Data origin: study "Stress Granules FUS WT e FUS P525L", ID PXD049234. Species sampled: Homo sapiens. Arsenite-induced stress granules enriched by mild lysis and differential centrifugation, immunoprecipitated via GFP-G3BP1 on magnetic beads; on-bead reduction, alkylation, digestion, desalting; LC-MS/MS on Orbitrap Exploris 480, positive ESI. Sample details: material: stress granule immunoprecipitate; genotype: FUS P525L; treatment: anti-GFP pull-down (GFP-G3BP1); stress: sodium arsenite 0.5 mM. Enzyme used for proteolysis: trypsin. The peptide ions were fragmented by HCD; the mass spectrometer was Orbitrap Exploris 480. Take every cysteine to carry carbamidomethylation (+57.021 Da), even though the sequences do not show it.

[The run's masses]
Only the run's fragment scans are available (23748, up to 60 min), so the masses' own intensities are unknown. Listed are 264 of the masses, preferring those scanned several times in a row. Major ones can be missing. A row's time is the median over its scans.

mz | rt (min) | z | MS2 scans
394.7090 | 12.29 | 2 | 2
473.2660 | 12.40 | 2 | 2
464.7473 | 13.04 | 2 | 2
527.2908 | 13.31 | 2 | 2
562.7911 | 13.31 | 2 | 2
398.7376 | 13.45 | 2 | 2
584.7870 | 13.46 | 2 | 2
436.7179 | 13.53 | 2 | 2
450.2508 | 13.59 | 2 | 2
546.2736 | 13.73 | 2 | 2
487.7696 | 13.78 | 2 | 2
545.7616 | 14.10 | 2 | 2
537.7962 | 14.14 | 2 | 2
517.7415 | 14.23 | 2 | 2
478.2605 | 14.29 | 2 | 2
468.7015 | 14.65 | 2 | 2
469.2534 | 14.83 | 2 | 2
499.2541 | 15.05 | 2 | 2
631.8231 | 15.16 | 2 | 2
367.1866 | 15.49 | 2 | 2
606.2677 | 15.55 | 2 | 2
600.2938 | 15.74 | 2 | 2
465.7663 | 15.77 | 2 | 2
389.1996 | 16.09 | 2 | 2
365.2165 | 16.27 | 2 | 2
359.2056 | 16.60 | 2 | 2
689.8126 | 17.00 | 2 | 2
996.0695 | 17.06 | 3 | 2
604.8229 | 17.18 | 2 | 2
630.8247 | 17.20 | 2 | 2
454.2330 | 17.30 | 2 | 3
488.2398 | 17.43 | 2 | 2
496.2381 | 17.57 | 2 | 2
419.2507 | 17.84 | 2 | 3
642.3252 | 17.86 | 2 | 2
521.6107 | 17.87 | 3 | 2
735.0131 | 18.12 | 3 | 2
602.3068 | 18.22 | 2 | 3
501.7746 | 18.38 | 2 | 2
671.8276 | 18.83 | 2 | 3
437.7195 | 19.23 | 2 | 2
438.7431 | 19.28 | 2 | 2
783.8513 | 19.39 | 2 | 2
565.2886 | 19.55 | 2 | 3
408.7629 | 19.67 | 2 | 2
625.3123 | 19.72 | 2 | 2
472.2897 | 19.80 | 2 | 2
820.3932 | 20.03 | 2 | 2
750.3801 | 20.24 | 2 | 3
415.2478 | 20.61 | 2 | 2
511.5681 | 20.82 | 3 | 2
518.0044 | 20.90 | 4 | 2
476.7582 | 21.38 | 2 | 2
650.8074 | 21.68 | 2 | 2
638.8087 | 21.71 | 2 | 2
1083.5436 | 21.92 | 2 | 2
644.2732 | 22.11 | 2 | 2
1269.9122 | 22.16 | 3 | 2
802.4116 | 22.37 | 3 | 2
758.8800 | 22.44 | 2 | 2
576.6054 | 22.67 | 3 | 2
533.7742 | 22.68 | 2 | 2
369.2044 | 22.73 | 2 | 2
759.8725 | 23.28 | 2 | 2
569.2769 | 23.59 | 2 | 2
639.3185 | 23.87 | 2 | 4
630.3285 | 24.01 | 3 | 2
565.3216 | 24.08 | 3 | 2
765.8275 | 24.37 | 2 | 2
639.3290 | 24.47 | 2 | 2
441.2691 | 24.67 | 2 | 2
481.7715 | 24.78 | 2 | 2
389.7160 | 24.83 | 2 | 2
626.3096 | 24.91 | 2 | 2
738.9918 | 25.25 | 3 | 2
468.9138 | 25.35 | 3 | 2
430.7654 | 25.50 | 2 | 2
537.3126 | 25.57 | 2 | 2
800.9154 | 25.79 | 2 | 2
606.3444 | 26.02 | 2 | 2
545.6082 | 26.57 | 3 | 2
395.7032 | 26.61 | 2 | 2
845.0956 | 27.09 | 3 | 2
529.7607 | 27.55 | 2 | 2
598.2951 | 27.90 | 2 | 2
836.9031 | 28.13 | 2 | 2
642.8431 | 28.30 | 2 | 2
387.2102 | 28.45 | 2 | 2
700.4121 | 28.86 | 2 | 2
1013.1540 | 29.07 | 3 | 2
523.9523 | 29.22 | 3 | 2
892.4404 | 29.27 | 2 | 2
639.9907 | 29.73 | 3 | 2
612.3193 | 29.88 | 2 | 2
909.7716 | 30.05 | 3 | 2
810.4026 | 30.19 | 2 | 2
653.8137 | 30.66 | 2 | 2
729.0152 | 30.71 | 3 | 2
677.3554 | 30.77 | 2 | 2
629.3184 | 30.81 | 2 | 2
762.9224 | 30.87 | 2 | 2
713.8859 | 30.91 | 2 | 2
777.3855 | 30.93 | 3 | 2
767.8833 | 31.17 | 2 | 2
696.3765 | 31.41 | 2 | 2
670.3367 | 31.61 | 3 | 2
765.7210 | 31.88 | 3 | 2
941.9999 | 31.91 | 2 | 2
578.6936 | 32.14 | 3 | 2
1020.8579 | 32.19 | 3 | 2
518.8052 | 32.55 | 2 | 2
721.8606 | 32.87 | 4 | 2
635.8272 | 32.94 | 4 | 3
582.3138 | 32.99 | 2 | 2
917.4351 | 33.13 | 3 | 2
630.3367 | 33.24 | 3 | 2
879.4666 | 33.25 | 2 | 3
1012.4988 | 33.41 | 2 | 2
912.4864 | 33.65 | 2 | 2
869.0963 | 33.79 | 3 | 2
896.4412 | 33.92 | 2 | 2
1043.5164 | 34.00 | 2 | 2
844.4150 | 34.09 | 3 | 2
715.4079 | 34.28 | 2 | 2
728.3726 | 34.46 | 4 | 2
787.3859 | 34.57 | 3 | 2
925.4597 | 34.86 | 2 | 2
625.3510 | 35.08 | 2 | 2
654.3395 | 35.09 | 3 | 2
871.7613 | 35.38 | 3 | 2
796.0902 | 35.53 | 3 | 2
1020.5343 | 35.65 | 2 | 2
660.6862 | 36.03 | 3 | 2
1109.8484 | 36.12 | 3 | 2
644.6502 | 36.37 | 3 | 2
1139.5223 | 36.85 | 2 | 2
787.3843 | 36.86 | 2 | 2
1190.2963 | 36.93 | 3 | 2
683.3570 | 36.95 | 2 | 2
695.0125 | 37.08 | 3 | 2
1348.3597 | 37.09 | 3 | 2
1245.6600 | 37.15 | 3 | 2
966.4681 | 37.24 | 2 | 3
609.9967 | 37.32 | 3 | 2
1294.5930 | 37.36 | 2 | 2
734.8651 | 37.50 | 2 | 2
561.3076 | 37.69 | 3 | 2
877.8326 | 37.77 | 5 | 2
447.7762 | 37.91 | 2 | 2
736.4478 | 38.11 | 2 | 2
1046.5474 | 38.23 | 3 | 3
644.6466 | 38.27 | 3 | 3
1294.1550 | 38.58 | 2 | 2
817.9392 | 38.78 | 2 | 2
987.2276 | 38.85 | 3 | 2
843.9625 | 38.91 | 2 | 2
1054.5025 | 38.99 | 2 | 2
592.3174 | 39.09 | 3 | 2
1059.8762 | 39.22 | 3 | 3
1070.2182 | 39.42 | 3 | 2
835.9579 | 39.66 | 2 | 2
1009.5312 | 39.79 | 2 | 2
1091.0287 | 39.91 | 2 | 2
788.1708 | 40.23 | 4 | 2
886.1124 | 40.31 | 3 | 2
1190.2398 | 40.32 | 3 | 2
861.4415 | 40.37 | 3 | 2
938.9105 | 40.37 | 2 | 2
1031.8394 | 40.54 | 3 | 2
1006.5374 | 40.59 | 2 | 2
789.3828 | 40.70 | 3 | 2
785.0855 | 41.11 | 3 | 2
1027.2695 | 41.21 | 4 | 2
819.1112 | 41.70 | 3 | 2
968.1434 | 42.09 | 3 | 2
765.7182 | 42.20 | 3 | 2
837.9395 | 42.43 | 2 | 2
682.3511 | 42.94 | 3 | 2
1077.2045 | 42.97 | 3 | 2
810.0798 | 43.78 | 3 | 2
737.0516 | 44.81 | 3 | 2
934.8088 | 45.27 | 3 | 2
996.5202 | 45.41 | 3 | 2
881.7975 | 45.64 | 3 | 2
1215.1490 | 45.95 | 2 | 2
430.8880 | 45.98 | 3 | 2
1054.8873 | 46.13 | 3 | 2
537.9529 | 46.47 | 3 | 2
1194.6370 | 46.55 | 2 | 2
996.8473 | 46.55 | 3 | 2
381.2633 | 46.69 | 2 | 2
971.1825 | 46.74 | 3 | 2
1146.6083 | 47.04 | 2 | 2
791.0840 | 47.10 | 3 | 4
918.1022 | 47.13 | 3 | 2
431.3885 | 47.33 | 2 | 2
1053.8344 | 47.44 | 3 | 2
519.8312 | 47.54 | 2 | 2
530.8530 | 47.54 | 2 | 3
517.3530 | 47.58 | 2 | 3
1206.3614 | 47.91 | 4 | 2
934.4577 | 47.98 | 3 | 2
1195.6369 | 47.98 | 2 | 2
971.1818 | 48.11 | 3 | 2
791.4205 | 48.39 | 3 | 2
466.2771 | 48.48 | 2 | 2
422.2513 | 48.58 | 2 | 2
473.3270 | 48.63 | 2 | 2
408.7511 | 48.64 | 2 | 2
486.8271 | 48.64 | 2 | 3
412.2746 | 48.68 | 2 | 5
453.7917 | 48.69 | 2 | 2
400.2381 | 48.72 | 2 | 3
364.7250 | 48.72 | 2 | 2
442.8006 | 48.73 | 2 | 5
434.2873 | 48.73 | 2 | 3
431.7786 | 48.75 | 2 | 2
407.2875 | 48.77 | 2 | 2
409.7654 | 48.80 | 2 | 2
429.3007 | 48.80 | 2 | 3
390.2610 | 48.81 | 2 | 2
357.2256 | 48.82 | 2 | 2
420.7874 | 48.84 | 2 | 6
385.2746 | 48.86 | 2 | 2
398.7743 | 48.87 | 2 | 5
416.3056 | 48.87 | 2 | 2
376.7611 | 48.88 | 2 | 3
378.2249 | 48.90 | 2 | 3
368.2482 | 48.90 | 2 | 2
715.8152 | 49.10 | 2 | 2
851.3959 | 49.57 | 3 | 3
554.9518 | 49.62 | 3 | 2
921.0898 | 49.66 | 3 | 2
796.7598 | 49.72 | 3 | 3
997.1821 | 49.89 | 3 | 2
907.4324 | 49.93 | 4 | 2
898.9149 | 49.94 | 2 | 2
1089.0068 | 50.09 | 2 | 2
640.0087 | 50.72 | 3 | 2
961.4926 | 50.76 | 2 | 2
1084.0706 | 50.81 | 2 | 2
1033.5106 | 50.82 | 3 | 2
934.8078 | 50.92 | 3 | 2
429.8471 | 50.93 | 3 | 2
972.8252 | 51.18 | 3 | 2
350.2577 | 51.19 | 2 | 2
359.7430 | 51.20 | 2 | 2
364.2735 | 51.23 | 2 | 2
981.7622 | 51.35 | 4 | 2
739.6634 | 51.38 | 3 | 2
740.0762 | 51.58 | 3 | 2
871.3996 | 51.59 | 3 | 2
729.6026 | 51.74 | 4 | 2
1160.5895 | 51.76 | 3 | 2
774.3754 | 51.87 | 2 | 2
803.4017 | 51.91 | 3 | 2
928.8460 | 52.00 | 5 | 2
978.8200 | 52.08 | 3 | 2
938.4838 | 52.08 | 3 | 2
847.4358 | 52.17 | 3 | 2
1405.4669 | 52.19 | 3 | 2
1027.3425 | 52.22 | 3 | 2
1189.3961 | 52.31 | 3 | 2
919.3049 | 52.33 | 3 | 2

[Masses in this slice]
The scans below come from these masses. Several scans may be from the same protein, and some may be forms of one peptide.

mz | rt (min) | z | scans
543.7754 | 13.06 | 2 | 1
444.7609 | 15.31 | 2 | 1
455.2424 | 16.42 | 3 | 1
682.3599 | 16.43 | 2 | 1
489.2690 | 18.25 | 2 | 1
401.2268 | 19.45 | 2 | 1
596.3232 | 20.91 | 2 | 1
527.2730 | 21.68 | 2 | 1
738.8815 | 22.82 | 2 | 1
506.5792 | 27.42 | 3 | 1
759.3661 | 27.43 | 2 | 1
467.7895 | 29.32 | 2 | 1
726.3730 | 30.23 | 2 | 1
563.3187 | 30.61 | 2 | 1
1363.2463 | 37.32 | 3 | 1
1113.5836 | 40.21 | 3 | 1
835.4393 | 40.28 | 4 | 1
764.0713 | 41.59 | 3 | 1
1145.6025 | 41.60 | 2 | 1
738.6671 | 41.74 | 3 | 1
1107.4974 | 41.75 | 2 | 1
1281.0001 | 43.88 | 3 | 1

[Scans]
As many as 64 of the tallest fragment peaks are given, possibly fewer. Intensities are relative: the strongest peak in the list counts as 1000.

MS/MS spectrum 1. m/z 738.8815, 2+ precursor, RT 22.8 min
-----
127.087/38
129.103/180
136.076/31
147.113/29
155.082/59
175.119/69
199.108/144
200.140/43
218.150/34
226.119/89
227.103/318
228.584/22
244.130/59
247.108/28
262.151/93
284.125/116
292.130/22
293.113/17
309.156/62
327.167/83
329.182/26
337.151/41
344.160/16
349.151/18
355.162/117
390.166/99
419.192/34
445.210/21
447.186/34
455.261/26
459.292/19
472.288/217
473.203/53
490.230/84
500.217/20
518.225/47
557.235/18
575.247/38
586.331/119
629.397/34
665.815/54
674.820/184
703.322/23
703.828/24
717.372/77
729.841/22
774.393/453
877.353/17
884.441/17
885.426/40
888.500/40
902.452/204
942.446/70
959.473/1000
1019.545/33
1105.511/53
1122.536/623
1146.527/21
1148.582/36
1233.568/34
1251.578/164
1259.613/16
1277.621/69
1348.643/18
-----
Fragment assignments: 129.103 y1-H2O, 147.113 y1, 200.140 b2, 218.150 y2, 329.182 b3, 459.292 y4, 629.397 y6, 888.500 y8, 1019.545 y9, 1146.527 b10, 1148.582 y10, 1259.613 b11, 1277.621 y11
Top candidate: AKEEMMQGIQIAK
Chance of being right: 90%
Apparently also in the isolation window: AGPEYGQGMNPISR/2 at m/z 738.85, with 175.119 y1, 226.119 b3, 262.151 y2, 355.162 b4, 472.288 y4, 518.225 b5, 575.247 b6, 586.331 y5, 717.372 y6, 774.393 y7, 902.452 y8, 959.473 y9, 1122.536 y10, 1251.578 y11

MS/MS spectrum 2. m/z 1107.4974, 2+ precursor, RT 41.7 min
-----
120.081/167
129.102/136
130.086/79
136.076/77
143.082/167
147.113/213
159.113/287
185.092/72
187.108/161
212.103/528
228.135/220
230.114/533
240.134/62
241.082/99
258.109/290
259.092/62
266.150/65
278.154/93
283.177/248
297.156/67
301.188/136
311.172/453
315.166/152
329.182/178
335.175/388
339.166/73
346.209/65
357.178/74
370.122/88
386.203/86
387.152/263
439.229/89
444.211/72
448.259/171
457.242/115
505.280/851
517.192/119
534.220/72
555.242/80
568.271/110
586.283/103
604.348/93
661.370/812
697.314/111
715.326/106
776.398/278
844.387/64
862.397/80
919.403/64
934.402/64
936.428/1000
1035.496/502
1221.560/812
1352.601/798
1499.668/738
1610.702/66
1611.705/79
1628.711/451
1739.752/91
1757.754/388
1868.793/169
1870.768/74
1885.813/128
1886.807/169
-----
Fragment assignments: 120.081 immonium F, 129.102 y1-H2O, 130.086 y1-NH3, 143.082 b2, 147.113 y1, 159.113 internal SV-CO, 187.108 internal SV, 212.103 b3-H2O, 228.135 internal VQ, 230.114 b3, 241.082 internal EE-H2O, 258.109 internal QE, 259.092 internal EE, 278.154 y2, 297.156 internal SVQ-H2O, 301.188 a4, 311.172 b4-H2O, 315.166 internal SVQ, 329.182 b4, 335.175 y3, 339.166 internal VQE-H2O, 357.178 internal VQE, 386.203 internal ASVQ, 387.152 internal QEE, 439.229 b5-H2O, 444.211 internal SVQE, 448.259 y4, 457.242 b5, 505.280 y5, 534.220 internal QEEF, 568.271 b6-H2O, 586.283 b6, 604.348 y6, 661.370 y7, 697.314 b7-H2O, 715.326 b7, 776.398 y8, 844.387 b8-H2O, 862.397 b8, 919.403 y9-NH3, 934.402 y17-H2O²⁺, 936.428 y9, 1035.496 y10, 1221.560 y12, 1352.601 y13, 1499.668 y14, 1610.702 y15-H2O, 1611.705 y15-H2O M+1, 1628.711 y15, 1739.752 y16-H2O, 1757.754 y16, 1868.793 y17-NH3, 1885.813 y17, 1886.807 y17 M+1
Top candidate: AASVQEEFMDAVCDGVGLGMK
Chance of being right: 99%

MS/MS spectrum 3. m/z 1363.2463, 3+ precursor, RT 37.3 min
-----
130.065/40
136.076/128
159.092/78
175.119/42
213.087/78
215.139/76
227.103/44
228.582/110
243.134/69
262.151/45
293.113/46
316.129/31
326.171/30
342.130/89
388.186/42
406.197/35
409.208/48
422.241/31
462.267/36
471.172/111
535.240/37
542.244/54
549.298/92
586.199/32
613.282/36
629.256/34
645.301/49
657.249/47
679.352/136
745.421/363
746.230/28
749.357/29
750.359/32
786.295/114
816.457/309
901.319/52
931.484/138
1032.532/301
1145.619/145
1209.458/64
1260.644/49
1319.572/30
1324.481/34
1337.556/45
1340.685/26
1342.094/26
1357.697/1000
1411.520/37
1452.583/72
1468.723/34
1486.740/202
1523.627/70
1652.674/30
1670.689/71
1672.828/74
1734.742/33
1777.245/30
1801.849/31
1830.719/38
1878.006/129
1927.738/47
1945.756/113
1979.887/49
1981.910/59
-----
Fragment assignments: 136.076 immonium Y, 159.092 immonium W, 175.119 y1, 213.087 internal DP, 215.139 a2, 227.103 internal PE, 243.134 b2, 262.151 y2, 293.113 internal YE, 316.129 internal EW, 326.171 internal PDI, 342.130 internal DPE, 388.186 b3-H2O, 406.197 b3, 462.267 y4, 471.172 internal PEDE, 535.240 b4, 542.244 internal PDITD, 549.298 y5, 613.282 internal PDITDA, 657.249 internal PEDEW, 679.352 y13²⁺, 745.421 y7, 786.295 internal PEDEWE, 816.457 y8, 931.484 y9, 1032.532 y10, 1145.619 y11, 1260.644 y12, 1337.556 b12, 1357.697 y13, 1452.583 b13, 1468.723 y14-H2O, 1486.740 y14, 1523.627 b14, 1652.674 b15-H2O, 1670.689 b15, 1672.828 y15, 1777.245 y32²⁺, 1801.849 y16, 1830.719 b16, 1927.738 b17-H2O, 1945.756 b17
Top candidate: ELYESN[Deamidated]GSNRGEDAFCDPEDEWEPDITDAPVSSLSR
Chance of being right: 75%
Other candidates: ELYESNGSN[Deamidated]RGEDAFCDPEDEWEPDITDAPVSSLSR (15%)

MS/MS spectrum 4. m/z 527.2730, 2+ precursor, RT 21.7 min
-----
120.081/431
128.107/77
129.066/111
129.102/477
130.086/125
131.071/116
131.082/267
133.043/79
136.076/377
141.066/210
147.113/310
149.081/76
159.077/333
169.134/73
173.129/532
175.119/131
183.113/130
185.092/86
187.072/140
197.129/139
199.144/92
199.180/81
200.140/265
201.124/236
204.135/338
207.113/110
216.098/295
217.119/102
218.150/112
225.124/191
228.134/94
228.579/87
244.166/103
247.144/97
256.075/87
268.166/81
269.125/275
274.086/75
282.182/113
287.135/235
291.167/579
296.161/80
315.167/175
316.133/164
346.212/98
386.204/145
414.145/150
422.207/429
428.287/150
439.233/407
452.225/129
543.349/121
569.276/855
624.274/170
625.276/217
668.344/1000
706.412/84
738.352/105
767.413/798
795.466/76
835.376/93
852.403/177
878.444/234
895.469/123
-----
Fragment assignments: 120.081 immonium F, 129.102 y1-H2O, 130.086 y1-NH3, 131.082 a2, 141.066 b2-H2O, 147.113 y1, 159.077 b2, 199.144 internal VV, 200.140 internal QV-CO, 204.135 y2, 216.098 internal SQ, 228.134 internal QV, 247.144 internal VF, 269.125 b3-H2O, 287.135 b3, 291.167 y3, 315.167 internal SQV, 346.212 internal VVF, 386.204 b4, 422.207 y4, 439.233 y8-H2O²⁺, 569.276 y5, 668.344 y6, 767.413 y7, 878.444 y8-NH3, 895.469 y8
Top candidate: ASQVVFMSGK
Chance of being right: 99%

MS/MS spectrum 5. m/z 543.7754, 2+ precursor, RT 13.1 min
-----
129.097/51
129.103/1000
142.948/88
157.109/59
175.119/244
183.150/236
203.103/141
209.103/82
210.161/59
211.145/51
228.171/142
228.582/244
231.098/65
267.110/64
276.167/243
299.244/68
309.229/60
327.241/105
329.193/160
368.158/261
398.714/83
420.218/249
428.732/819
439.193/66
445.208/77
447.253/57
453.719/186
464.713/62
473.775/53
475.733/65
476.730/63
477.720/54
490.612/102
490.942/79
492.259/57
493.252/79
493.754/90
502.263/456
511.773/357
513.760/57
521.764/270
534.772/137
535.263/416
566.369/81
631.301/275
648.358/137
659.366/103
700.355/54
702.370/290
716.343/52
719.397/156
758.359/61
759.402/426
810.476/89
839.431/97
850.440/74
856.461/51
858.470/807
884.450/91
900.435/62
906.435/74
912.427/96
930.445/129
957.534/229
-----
Fragment assignments: 157.109 y1-H2O, 175.119 y1, 203.103 a2, 231.098 b2, 329.193 y3, 368.158 b3, 420.218 y7-NH3²⁺, 428.732 y7²⁺, 439.193 b4, 493.252 y8²⁺, 493.754 y8²⁺ M+1, 534.772 parent-H2O²⁺, 535.263 parent-NH3²⁺, 648.358 y5, 702.370 y6-NH3, 719.397 y6, 758.359 b6, 839.431 y7-NH3, 856.461 y7, 912.427 b8
Top candidate: TEHAYRPGR
Chance of being right: 99%

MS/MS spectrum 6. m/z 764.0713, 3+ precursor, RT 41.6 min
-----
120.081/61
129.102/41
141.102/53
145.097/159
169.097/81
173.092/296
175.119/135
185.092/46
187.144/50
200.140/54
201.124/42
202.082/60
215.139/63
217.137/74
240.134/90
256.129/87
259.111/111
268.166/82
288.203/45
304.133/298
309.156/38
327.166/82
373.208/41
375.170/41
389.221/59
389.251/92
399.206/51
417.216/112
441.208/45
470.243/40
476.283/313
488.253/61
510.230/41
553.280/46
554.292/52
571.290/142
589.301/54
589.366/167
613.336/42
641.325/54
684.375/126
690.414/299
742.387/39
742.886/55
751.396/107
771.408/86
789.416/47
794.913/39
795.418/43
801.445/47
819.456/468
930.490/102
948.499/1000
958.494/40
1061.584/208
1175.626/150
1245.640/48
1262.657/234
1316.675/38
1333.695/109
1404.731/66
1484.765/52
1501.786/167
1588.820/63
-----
Fragment assignments: 141.102 internal PA-CO, 145.097 a2, 169.097 internal PA, 173.092 b2, 175.119 y1, 185.092 internal SP, 187.144 internal TI-CO, 201.124 internal IS, 202.082 internal SN, 215.139 internal TI, 240.134 internal PAA, 256.129 internal SPA, 288.203 y2, 304.133 b3, 327.166 internal SPAA, 373.208 internal ATIS, 389.221 a4, 389.251 y3, 399.206 b4-H2O, 417.216 b4, 441.208 internal PAASN, 470.243 b5-H2O, 476.283 y4, 488.253 b5, 554.292 internal PAASNI, 571.290 b6-H2O, 589.301 b6, 589.366 y5, 684.375 b7-H2O, 690.414 y6, 742.387 y14-H2O²⁺, 742.886 y14-NH3²⁺, 751.396 y14²⁺, 771.408 b8-H2O, 789.416 b8, 794.913 y15²⁺, 795.418 y15²⁺ M+1, 801.445 y7-H2O, 819.456 y7, 930.490 y8-H2O, 948.499 y8, 1061.584 y9, 1175.626 y10, 1245.640 y11-NH3, 1262.657 y11, 1316.675 y12-NH3, 1333.695 y12, 1404.731 y13, 1484.765 y14-NH3, 1501.786 y14, 1588.820 y15
Top candidate: TAMIATISPAASNIEETLSTLR
Chance of being right: 99%

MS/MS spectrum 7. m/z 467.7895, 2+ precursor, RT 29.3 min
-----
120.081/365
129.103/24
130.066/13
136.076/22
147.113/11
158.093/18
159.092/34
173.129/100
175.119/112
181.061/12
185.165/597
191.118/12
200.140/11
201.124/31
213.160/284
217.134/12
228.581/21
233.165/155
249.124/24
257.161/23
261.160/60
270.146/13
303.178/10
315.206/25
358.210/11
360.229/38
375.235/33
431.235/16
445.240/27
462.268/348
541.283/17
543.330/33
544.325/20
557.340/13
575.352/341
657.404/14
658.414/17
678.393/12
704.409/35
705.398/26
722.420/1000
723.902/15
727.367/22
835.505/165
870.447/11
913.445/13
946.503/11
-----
Fragment assignments: 120.081 immonium F, 158.093 y1-NH3, 173.129 internal LS-CO, 175.119 y1, 185.165 a2, 201.124 internal LS, 213.160 b2, 233.165 internal LF-CO, 257.161 y2-NH3, 261.160 internal LF, 358.210 y3-NH3, 360.229 b3, 375.235 y3, 445.240 y4-NH3, 462.268 y4, 557.340 y5-H2O, 575.352 y5, 704.409 y6-H2O, 705.398 y6-NH3, 722.420 y6, 835.505 y7
Top candidate: VLFLSTVR
Chance of being right: 99%

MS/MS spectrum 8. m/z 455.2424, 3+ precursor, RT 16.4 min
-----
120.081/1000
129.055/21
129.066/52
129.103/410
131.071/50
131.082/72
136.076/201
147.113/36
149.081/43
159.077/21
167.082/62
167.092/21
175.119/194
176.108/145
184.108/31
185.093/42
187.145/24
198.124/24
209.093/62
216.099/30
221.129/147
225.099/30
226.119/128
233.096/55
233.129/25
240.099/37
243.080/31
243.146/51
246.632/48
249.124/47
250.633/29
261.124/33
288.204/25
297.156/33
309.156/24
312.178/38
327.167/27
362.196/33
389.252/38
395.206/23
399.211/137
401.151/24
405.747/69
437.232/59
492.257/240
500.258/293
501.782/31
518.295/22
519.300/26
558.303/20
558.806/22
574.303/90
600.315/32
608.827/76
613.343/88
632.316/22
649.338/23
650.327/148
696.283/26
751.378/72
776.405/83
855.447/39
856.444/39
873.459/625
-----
Fragment assignments: 120.081 immonium F, 136.076 immonium Y, 175.119 y1, 216.099 internal TN, 221.129 a2, 225.099 internal SH, 233.129 internal PY-CO, 243.146 internal NK, 249.124 b2, 250.633 y4²⁺, 261.124 internal PY, 312.178 y2, 399.211 y3, 437.232 y7²⁺, 500.258 y4, 558.303 y9²⁺, 558.806 y9²⁺ M+1, 600.315 y10-NH3²⁺, 608.827 y10²⁺, 613.343 y5, 751.378 b6, 776.405 y6, 855.447 y7-H2O, 856.444 y7-H2O M+1, 873.459 y7
Top candidate: FTNKPYLTSHR
Chance of being right: 99%

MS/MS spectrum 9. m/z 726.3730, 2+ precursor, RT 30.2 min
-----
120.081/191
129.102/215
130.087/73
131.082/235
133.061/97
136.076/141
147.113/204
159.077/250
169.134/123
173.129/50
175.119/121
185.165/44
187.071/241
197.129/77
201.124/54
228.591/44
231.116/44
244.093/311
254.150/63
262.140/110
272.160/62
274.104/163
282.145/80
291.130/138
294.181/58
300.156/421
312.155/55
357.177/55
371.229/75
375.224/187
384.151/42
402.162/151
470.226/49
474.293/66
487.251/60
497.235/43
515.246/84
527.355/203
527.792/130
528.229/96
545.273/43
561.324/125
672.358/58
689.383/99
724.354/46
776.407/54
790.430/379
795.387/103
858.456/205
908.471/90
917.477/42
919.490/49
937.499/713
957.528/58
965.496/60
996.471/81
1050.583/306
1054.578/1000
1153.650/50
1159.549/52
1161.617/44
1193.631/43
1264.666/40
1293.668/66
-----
Fragment assignments: 120.081 immonium F, 129.102 y1-H2O, 130.087 y1-NH3, 131.082 a2, 147.113 y1, 159.077 b2, 187.071 internal AD, 244.093 internal DQ, 262.140 y2, 274.104 b3, 357.177 internal DQL, 375.224 y3, 384.151 b4-H2O, 402.162 b4, 474.293 y4, 487.251 a5, 497.235 b5-H2O, 515.246 b5, 561.324 y5, 672.358 y6-NH3, 689.383 y6, 790.430 y7, 919.490 y8-H2O, 937.499 y8, 1050.583 y9, 1161.617 y10-NH3, 1293.668 y11
Top candidate: SADQLFTQSVLDK
Chance of being right: 99%

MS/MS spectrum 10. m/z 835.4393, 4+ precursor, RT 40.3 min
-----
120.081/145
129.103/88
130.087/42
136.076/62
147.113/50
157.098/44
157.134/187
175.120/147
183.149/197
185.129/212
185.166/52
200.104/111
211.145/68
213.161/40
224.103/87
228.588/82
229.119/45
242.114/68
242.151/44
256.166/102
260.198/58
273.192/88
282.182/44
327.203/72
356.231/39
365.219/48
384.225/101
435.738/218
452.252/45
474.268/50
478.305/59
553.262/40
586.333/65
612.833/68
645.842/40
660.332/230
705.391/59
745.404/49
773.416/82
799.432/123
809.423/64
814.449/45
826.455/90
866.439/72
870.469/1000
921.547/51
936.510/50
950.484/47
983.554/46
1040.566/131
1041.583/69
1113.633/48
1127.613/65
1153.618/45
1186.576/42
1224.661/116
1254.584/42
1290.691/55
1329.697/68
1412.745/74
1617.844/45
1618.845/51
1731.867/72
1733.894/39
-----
Fragment assignments: 120.081 immonium F, 157.134 a2, 175.120 y1, 183.149 internal PI-CO, 185.129 b2, 200.104 internal AQ, 211.145 internal PI, 224.103 internal PSG-H2O, 229.119 internal ID, 242.114 internal PSG, 256.166 b3, 356.231 a4, 365.219 internal PGPI, 384.225 b4, 435.738 y8²⁺, 452.252 internal PSGLP, 474.268 y4, 478.305 internal PGPIL, 612.833 y12²⁺, 660.332 y6, 773.416 y7, 870.469 y8, 936.510 b18²⁺, 983.554 y9, 1127.613 y11, 1224.661 y12
Top candidate: AIAQPGPILPSHLNSFIDENPSGLPIGEALDR
Chance of being right: 90%

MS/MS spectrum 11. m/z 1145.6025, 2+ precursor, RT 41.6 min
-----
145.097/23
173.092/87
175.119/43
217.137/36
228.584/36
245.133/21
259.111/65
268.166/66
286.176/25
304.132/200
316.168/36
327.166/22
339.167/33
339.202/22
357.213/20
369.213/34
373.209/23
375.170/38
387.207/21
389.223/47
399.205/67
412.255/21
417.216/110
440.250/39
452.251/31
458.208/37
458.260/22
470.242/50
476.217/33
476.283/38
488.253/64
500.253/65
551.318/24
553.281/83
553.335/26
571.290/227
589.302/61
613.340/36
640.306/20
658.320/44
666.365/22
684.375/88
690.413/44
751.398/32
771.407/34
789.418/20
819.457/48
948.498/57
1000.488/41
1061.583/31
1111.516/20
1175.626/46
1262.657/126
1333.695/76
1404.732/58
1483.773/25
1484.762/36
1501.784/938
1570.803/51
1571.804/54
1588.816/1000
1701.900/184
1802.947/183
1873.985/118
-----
Same neutral mass as scan 6, in a different charge state and at about the same time. The peaks in common include that scan's y9, y10, y11, y12, y13, y14, y14²⁺ and y15.
Fragment assignments: 145.097 a2, 173.092 b2, 175.119 y1, 217.137 internal MI-CO, 245.133 internal MI, 268.166 internal IAT-H2O, 286.176 internal IAT, 304.132 b3, 316.168 internal AMI, 327.166 internal SPAA, 369.213 internal ISPA, 373.209 internal ATIS, 387.207 internal AMIA, 389.223 a4, 399.205 b4-H2O, 417.216 b4, 470.242 b5-H2O, 476.283 y4, 488.253 b5, 571.290 b6-H2O, 589.302 b6, 684.375 b7-H2O, 690.413 y6, 751.398 y14²⁺, 771.407 b8-H2O, 789.418 b8, 819.457 y7, 948.498 y8, 1061.583 y9, 1175.626 y10, 1262.657 y11, 1333.695 y12, 1404.732 y13, 1483.773 y14-H2O, 1484.762 y14-NH3, 1501.784 y14, 1570.803 y15-H2O, 1571.804 y15-NH3, 1588.816 y15, 1701.900 y16, 1802.947 y17, 1873.985 y18
Top candidate: TAMIATISPAASNIEETLSTLR
Chance of being right: 99%

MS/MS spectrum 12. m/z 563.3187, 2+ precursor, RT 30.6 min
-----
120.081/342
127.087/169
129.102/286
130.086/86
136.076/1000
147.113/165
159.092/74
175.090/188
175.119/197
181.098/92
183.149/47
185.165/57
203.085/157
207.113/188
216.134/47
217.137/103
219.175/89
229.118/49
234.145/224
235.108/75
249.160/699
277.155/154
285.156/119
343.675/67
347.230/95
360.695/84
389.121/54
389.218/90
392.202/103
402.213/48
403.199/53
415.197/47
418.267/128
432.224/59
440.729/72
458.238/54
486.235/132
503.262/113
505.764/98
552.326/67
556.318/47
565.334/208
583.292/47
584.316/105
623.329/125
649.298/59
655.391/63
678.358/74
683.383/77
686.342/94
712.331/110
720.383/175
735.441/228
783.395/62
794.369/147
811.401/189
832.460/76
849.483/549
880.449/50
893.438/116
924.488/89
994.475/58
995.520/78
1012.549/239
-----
Fragment assignments: 120.081 immonium F, 129.102 y1-H2O, 130.086 y1-NH3, 136.076 immonium Y, 147.113 y1, 216.134 y2-H2O, 234.145 y2, 249.160 a2, 277.155 b2, 285.156 internal NGL, 347.230 y3, 389.218 internal GLFA, 418.267 y4, 432.224 internal NGLF, 565.334 y5, 735.441 y7, 832.460 y8-NH3, 849.483 y8, 995.520 y9-NH3, 1012.549 y9
Top candidate: IYNGLFAISK
Chance of being right: 99%

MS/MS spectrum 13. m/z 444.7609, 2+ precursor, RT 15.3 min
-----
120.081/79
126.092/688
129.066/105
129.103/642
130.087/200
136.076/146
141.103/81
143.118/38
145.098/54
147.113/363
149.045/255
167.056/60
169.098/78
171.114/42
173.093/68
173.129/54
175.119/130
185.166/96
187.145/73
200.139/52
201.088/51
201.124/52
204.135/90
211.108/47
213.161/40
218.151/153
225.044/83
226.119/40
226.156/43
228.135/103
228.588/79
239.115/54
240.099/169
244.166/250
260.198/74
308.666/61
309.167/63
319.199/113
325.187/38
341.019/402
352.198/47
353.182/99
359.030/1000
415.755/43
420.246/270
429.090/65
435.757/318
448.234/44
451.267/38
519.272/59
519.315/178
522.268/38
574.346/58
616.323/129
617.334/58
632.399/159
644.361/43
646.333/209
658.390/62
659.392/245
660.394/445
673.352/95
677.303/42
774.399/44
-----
Fragment assignments: 129.103 y1-H2O, 130.087 y1-NH3, 147.113 y1, 200.139 y2-H2O, 201.124 y2-NH3, 218.151 y2, 239.115 b2-H2O, 240.099 b2-NH3, 319.199 y3, 352.198 b3-H2O, 353.182 b3-NH3, 420.246 y4, 435.757 parent-H2O²⁺, 451.267 b4-H2O, 519.315 y5, 632.399 y6
Top candidate: QQLVTTAK
Chance of being right: 99%

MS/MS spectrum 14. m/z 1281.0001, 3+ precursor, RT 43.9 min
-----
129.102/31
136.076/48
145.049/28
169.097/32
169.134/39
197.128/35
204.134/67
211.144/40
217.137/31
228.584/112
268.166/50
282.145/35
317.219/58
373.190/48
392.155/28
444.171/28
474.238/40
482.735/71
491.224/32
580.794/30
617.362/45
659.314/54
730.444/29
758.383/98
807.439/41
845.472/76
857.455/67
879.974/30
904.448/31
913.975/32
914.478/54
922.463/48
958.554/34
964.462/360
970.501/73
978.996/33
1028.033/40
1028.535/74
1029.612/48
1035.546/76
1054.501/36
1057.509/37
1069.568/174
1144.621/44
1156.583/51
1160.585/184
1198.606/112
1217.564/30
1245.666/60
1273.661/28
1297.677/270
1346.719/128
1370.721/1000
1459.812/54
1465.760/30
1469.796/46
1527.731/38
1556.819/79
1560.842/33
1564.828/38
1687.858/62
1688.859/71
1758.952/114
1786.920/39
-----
Fragment assignments: 136.076 immonium Y, 169.097 internal PA, 169.134 internal VP-CO, 197.128 internal VP, 211.144 internal PL, 268.166 internal VPA, 392.155 internal YGGN, 482.735 y8²⁺, 580.794 y10²⁺, 904.448 b9-H2O, 922.463 b9, 964.462 y8, 1028.033 b20²⁺, 1028.535 b20²⁺ M+1, 1035.546 b10, 1160.585 y10, 1198.606 b11, 1273.661 y11, 1297.677 b12, 1370.721 y12, 1465.760 b14, 1469.796 y13, 1556.819 y14, 1564.828 b15, 1687.858 y15, 1688.859 y15 M+1, 1786.920 y16
Top candidate: IDPHTGTSILYVPAVYGGNVVMSVPLPVPWTGYQGR
Chance of being right: 90%

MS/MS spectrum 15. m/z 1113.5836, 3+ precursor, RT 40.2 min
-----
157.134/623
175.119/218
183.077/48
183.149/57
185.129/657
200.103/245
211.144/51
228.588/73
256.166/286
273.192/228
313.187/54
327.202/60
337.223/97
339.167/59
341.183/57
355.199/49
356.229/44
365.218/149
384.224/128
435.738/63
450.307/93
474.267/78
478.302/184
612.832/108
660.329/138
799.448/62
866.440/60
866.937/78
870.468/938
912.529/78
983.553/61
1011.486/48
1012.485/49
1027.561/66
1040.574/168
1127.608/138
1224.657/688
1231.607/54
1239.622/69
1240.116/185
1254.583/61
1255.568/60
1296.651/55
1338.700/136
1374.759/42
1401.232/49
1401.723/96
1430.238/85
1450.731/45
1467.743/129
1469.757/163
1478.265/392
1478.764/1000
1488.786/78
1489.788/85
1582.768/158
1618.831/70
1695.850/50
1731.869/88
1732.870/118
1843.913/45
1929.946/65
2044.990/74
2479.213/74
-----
Same neutral mass as scan 10, at another charge and at about the same time. The peaks in common include scan 10's y4, y6, y8, y8²⁺, y9, y11, y12 and y12²⁺.
Fragment assignments: 157.134 a2, 175.119 y1, 183.149 internal PI-CO, 185.129 b2, 200.103 internal AQ, 211.144 internal PI, 256.166 b3, 313.187 internal IAQ, 355.199 internal PSGL, 356.229 a4, 365.218 internal PGPI, 384.224 b4, 435.738 y8²⁺, 474.267 y4, 478.302 internal PGPIL, 612.832 y12²⁺, 660.329 y6, 870.468 y8, 983.553 y9, 1040.574 y10, 1127.608 y11, 1224.657 y12, 1239.622 y23²⁺, 1240.116 y23²⁺ M+1, 1338.700 y13, 1401.232 y26²⁺, 1401.723 y26²⁺ M+1, 1467.743 y14, 1469.757 y28-NH3²⁺, 1478.265 y28²⁺, 1478.764 y28²⁺ M+1, 1582.768 y15, 1695.850 y16, 1929.946 y18
Top candidate: AIAQPGPILPSHLNSFIDENPSGLPIGEALDR
Chance of being right: 99%

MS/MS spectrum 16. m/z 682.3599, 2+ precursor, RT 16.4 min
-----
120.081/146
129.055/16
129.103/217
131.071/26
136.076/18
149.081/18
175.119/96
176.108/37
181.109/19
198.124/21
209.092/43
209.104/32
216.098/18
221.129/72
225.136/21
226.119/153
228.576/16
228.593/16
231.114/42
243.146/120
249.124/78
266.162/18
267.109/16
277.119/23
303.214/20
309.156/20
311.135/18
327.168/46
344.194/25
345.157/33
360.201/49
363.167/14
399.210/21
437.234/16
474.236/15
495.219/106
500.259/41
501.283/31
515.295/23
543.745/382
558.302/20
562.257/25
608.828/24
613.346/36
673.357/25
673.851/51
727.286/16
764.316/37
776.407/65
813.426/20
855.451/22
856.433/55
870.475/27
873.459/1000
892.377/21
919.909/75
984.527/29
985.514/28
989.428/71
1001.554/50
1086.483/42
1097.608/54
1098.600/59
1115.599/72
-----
The same neutral mass as scan 8, at another charge and at about the same time. Shared peaks include that scan's y3, y4, y5, y6, y7, y7²⁺, y9²⁺ and y10²⁺.
Fragment assignments: 120.081 immonium F, 136.076 immonium Y, 175.119 y1, 216.098 internal TN, 221.129 a2, 231.114 b2-H2O, 243.146 internal NK, 249.124 b2, 344.194 internal TNK, 345.157 b3-H2O, 363.167 b3, 399.210 y3, 437.234 y7²⁺, 474.236 b4-NH3, 500.259 y4, 501.283 y8²⁺, 558.302 y9²⁺, 608.828 y10²⁺, 613.346 y5, 673.357 parent-H2O²⁺, 673.851 parent-NH3²⁺, 776.407 y6, 855.451 y7-H2O, 856.433 y7-NH3, 873.459 y7, 984.527 y8-NH3, 1001.554 y8, 1115.599 y9
Top candidate: FTNKPYLTSHR
Chance of being right: 99%

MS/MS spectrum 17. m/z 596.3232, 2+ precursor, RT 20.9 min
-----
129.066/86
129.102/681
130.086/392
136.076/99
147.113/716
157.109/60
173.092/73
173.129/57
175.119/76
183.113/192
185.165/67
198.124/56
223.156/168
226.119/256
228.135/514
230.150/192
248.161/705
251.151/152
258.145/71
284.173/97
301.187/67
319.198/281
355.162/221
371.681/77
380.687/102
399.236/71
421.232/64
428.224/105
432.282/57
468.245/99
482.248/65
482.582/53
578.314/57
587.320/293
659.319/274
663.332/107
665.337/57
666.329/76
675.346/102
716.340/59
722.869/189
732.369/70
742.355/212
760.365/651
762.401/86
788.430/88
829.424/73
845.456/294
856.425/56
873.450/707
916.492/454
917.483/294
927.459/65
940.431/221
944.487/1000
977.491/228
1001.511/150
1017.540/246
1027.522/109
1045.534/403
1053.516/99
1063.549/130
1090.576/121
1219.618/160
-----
Fragment assignments: 129.102 y1-H2O, 130.086 y1-NH3, 147.113 y1, 173.092 internal AT, 230.150 y2-H2O, 248.161 y2, 301.187 y3-H2O, 319.198 y3, 371.681 b6-H2O²⁺, 380.687 b6²⁺, 399.236 b3, 428.224 b7-H2O²⁺, 432.282 y4, 587.320 parent-H2O²⁺, 659.319 b5, 732.369 a6, 742.355 b6-H2O, 760.365 b6, 845.456 a7, 856.425 b7-NH3, 873.450 b7, 916.492 a8, 927.459 b8-NH3, 944.487 b8, 1017.540 a9, 1027.522 b9-H2O, 1045.534 b9
Top candidate: RLEMETLATK
Chance of being right: 99%

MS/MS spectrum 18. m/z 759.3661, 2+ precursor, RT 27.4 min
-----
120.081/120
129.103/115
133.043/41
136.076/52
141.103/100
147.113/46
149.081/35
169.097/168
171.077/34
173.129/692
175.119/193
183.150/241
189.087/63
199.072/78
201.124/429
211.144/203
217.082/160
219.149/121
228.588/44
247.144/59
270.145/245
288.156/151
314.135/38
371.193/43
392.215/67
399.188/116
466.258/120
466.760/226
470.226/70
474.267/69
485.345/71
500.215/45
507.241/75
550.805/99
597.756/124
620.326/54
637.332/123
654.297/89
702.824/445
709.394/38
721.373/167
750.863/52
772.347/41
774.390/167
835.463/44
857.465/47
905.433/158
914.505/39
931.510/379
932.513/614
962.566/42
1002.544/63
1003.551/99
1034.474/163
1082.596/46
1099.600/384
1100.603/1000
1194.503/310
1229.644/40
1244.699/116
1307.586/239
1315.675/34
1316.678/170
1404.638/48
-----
Fragment assignments: 133.043 immonium C(cam), 136.076 immonium Y, 175.119 y1, 183.150 a2, 211.144 b2, 474.267 y4, 500.215 internal PLCE, 597.756 y9²⁺, 637.332 y5, 654.297 y10²⁺, 702.824 y11²⁺, 774.390 y6, 905.433 y7, 1034.474 y8, 1194.503 y9, 1307.586 y10, 1404.638 y11
Top candidate: LPLCEMHYALDR
Chance of being right: 99%

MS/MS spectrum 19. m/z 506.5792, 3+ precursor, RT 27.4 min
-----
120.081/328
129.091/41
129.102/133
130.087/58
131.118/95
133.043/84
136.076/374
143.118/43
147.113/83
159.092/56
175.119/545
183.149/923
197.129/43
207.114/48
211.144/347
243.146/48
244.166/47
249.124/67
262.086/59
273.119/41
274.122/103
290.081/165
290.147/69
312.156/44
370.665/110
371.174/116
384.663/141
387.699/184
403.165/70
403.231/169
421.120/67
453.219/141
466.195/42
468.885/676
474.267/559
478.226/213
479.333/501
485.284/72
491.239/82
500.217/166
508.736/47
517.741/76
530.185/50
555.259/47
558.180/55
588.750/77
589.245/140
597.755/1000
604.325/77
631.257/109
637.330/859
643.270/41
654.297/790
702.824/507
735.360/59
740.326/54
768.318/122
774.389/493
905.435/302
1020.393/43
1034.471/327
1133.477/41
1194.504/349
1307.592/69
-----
Same neutral mass as scan 18, at another charge and at about the same time. Recurring here: scan 18's y6, y7, y8, y9, y9²⁺, y10, y10²⁺ and y11²⁺.
Fragment assignments: 133.043 immonium C(cam), 136.076 immonium Y, 175.119 y1, 183.149 a2, 211.144 b2, 262.086 internal CE-CO, 273.119 y2-NH3, 274.122 internal LC, 290.081 internal CE, 290.147 y2, 371.174 internal PLC, 387.699 y6²⁺, 403.165 internal LCE, 403.231 y3, 421.120 internal CEM, 453.219 y7²⁺, 468.885 y11³⁺, 474.267 y4, 500.217 internal PLCE, 508.736 y8-H2O²⁺, 517.741 y8²⁺, 558.180 internal CEMH, 588.750 y9-H2O²⁺, 589.245 y9-NH3²⁺, 597.755 y9²⁺, 631.257 internal PLCEM, 637.330 y5, 654.297 y10²⁺, 702.824 y11²⁺, 768.318 internal PLCEMH, 774.389 y6, 905.435 y7, 1034.471 y8, 1194.504 y9, 1307.592 y10
Top candidate: LPLCEMHYALDR
Chance of being right: 99%

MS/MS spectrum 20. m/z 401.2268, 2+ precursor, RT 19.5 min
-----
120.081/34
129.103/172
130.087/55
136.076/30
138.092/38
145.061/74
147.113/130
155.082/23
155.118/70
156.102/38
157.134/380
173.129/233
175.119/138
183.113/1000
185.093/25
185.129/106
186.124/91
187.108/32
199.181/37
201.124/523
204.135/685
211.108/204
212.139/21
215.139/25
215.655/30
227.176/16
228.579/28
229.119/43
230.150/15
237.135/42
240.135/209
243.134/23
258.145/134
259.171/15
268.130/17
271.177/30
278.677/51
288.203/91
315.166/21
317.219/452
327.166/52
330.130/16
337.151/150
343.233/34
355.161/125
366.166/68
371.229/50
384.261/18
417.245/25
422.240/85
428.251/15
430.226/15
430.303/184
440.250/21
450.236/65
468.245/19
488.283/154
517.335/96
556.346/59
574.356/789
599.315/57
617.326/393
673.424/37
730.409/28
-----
Fragment assignments: 157.134 a2, 175.119 y1, 185.129 b2, 271.177 y2-NH3, 288.203 y2, 417.245 y3, 488.283 y4, 599.315 y5-H2O, 617.326 y5, 730.409 y6
Top candidate: ALEAELR
Chance of being right: 70%
Other candidates: ALEAEIR (30%)

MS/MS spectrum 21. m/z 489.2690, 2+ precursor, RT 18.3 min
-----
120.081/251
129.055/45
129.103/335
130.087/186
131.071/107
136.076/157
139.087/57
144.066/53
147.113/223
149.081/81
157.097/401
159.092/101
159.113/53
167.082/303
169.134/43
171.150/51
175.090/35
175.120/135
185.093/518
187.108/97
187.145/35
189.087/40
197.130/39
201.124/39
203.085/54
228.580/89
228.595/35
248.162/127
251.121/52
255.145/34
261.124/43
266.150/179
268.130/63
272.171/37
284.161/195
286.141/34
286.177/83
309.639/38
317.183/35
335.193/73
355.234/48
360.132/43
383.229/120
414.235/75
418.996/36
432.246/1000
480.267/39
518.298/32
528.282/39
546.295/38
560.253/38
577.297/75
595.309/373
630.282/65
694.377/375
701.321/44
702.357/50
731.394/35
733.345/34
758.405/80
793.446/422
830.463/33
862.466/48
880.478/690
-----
Fragment assignments: 129.103 y1-H2O, 130.087 y1-NH3, 136.076 immonium Y, 147.113 y1, 157.097 a2, 159.113 internal SV-CO, 167.082 b2-H2O, 185.093 b2, 187.108 internal SV, 189.087 internal ST, 248.162 y2, 261.124 internal YP, 266.150 b3-H2O, 268.130 internal PST-H2O, 284.161 b3, 286.141 internal PST, 286.177 internal SVV, 317.183 y3-H2O, 335.193 y3, 355.234 a4, 383.229 b4, 414.235 y4-H2O, 432.246 y4, 480.267 parent-H2O²⁺, 518.298 a5, 528.282 b5-H2O, 546.295 b5, 577.297 y5-H2O, 595.309 y5, 694.377 y6, 793.446 y7, 862.466 y8-H2O, 880.478 y8
Top candidate: PSVVYPSTK
Chance of being right: 99%

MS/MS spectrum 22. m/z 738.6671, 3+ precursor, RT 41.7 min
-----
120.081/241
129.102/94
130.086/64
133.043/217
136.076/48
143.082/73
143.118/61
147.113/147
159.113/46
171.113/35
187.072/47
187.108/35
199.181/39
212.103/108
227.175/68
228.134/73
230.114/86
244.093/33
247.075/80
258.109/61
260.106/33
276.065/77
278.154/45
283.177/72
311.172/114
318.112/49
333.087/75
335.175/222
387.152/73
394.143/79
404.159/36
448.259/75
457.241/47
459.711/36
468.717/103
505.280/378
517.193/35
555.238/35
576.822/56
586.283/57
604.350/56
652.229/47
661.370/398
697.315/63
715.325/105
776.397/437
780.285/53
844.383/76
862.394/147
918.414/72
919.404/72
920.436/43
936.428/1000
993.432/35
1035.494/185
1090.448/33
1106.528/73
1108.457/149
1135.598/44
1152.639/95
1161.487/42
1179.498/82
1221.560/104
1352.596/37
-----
The same neutral mass as scan 2, in a different charge state and at about the same time. Recurring here: scan 2's y5, y6, y7, y8, y9, y10, y12 and y13.
Fragment assignments: 120.081 immonium F, 129.102 y1-H2O, 130.086 y1-NH3, 133.043 immonium C(cam), 143.082 b2, 143.118 internal AV-CO, 147.113 y1, 159.113 internal SV-CO, 171.113 internal AV, 187.072 internal DA, 187.108 internal SV, 212.103 b3-H2O, 228.134 internal VQ, 230.114 b3, 247.075 internal MD, 258.109 internal QE, 260.106 internal VC, 276.065 internal CD, 278.154 y2, 311.172 b4-H2O, 318.112 internal MDA, 333.087 internal CDG, 335.175 y3, 387.152 internal QEE, 394.143 internal FMD, 448.259 y4, 457.241 b5, 459.711 y9-H2O²⁺, 468.717 y9²⁺, 505.280 y5, 586.283 b6, 604.350 y6, 661.370 y7, 697.315 b7-H2O, 715.325 b7, 776.397 y8, 844.383 b8-H2O, 862.394 b8, 918.414 y9-H2O, 919.404 y9-NH3, 936.428 y9, 993.432 b9, 1035.494 y10, 1090.448 b10-H2O, 1106.528 y11, 1108.457 b10, 1161.487 b11-H2O, 1179.498 b11, 1221.560 y12, 1352.596 y13
Top candidate: AASVQEEFMDAVCDGVGLGMK
Chance of being right: 99%

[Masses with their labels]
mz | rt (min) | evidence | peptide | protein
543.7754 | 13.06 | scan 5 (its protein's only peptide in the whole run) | TEHAYRPGR | EGFL7 (rests on one peptide)
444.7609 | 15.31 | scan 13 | QQLVTTAK | HELZ
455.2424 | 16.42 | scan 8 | FTNKPYLTSHR | REPIN1
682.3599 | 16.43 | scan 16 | FTNKPYLTSHR | REPIN1
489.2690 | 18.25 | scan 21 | PSVVYPSTK | HELZ
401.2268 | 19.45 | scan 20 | ALEAELR (I or L uncertain) | KIF14 (or a close relative)
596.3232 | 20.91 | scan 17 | RLEMETLATK | KIF14
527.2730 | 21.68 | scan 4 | ASQVVFMSGK | KIF14
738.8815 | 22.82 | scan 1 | AKEEMMQGIQIAK | KIF14
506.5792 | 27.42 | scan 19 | LPLCEMHYALDR | HELZ
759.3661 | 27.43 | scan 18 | LPLCEMHYALDR | HELZ
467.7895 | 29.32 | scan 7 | VLFLSTVR | HELZ
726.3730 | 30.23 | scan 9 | SADQLFTQSVLDK | HELZ
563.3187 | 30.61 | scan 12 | IYNGLFAISK | KIF14
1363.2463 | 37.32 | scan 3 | ELYESN[Deamidated]GSNRGEDAFCDPEDEWEPDITDAPVSSLSR (site uncertain) | KIF14
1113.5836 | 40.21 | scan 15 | AIAQPGPILPSHLNSFIDENPSGLPIGEALDR | HELZ
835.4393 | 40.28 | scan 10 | AIAQPGPILPSHLNSFIDENPSGLPIGEALDR | HELZ
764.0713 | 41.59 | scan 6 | TAMIATISPAASNIEETLSTLR | KIF14
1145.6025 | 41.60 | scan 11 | TAMIATISPAASNIEETLSTLR | KIF14
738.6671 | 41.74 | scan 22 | AASVQEEFMDAVCDGVGLGMK | KIF14
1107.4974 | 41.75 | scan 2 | AASVQEEFMDAVCDGVGLGMK | KIF14
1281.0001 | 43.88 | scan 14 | IDPHTGTSILYVPAVYGGNVVMSVPLPVPWTGYQGR | HELZ

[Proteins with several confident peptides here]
- Scans 1, 2, 3, 4, 6, 11, 12, 17, 20 and 22: 8 peptides of Kinesin-like protein KIF14 (KIF14, Q15058). These scans cover residues 377-386, 672-693, 950-962, 982-988, 1028-1037, 1152-1187, 1274-1283 and 1406-1426 of its 1648 residues. 1 of the peptides could also come from a close relative.
- Scans 7, 9, 10, 13, 14, 15, 18, 19 and 21: 7 peptides of Probable helicase with zinc finger domain (HELZ, P42694). These scans cover residues 397-404, 437-449, 598-609, 990-997, 1184-1219, 1322-1330 and 1467-1498 of its 1942 residues.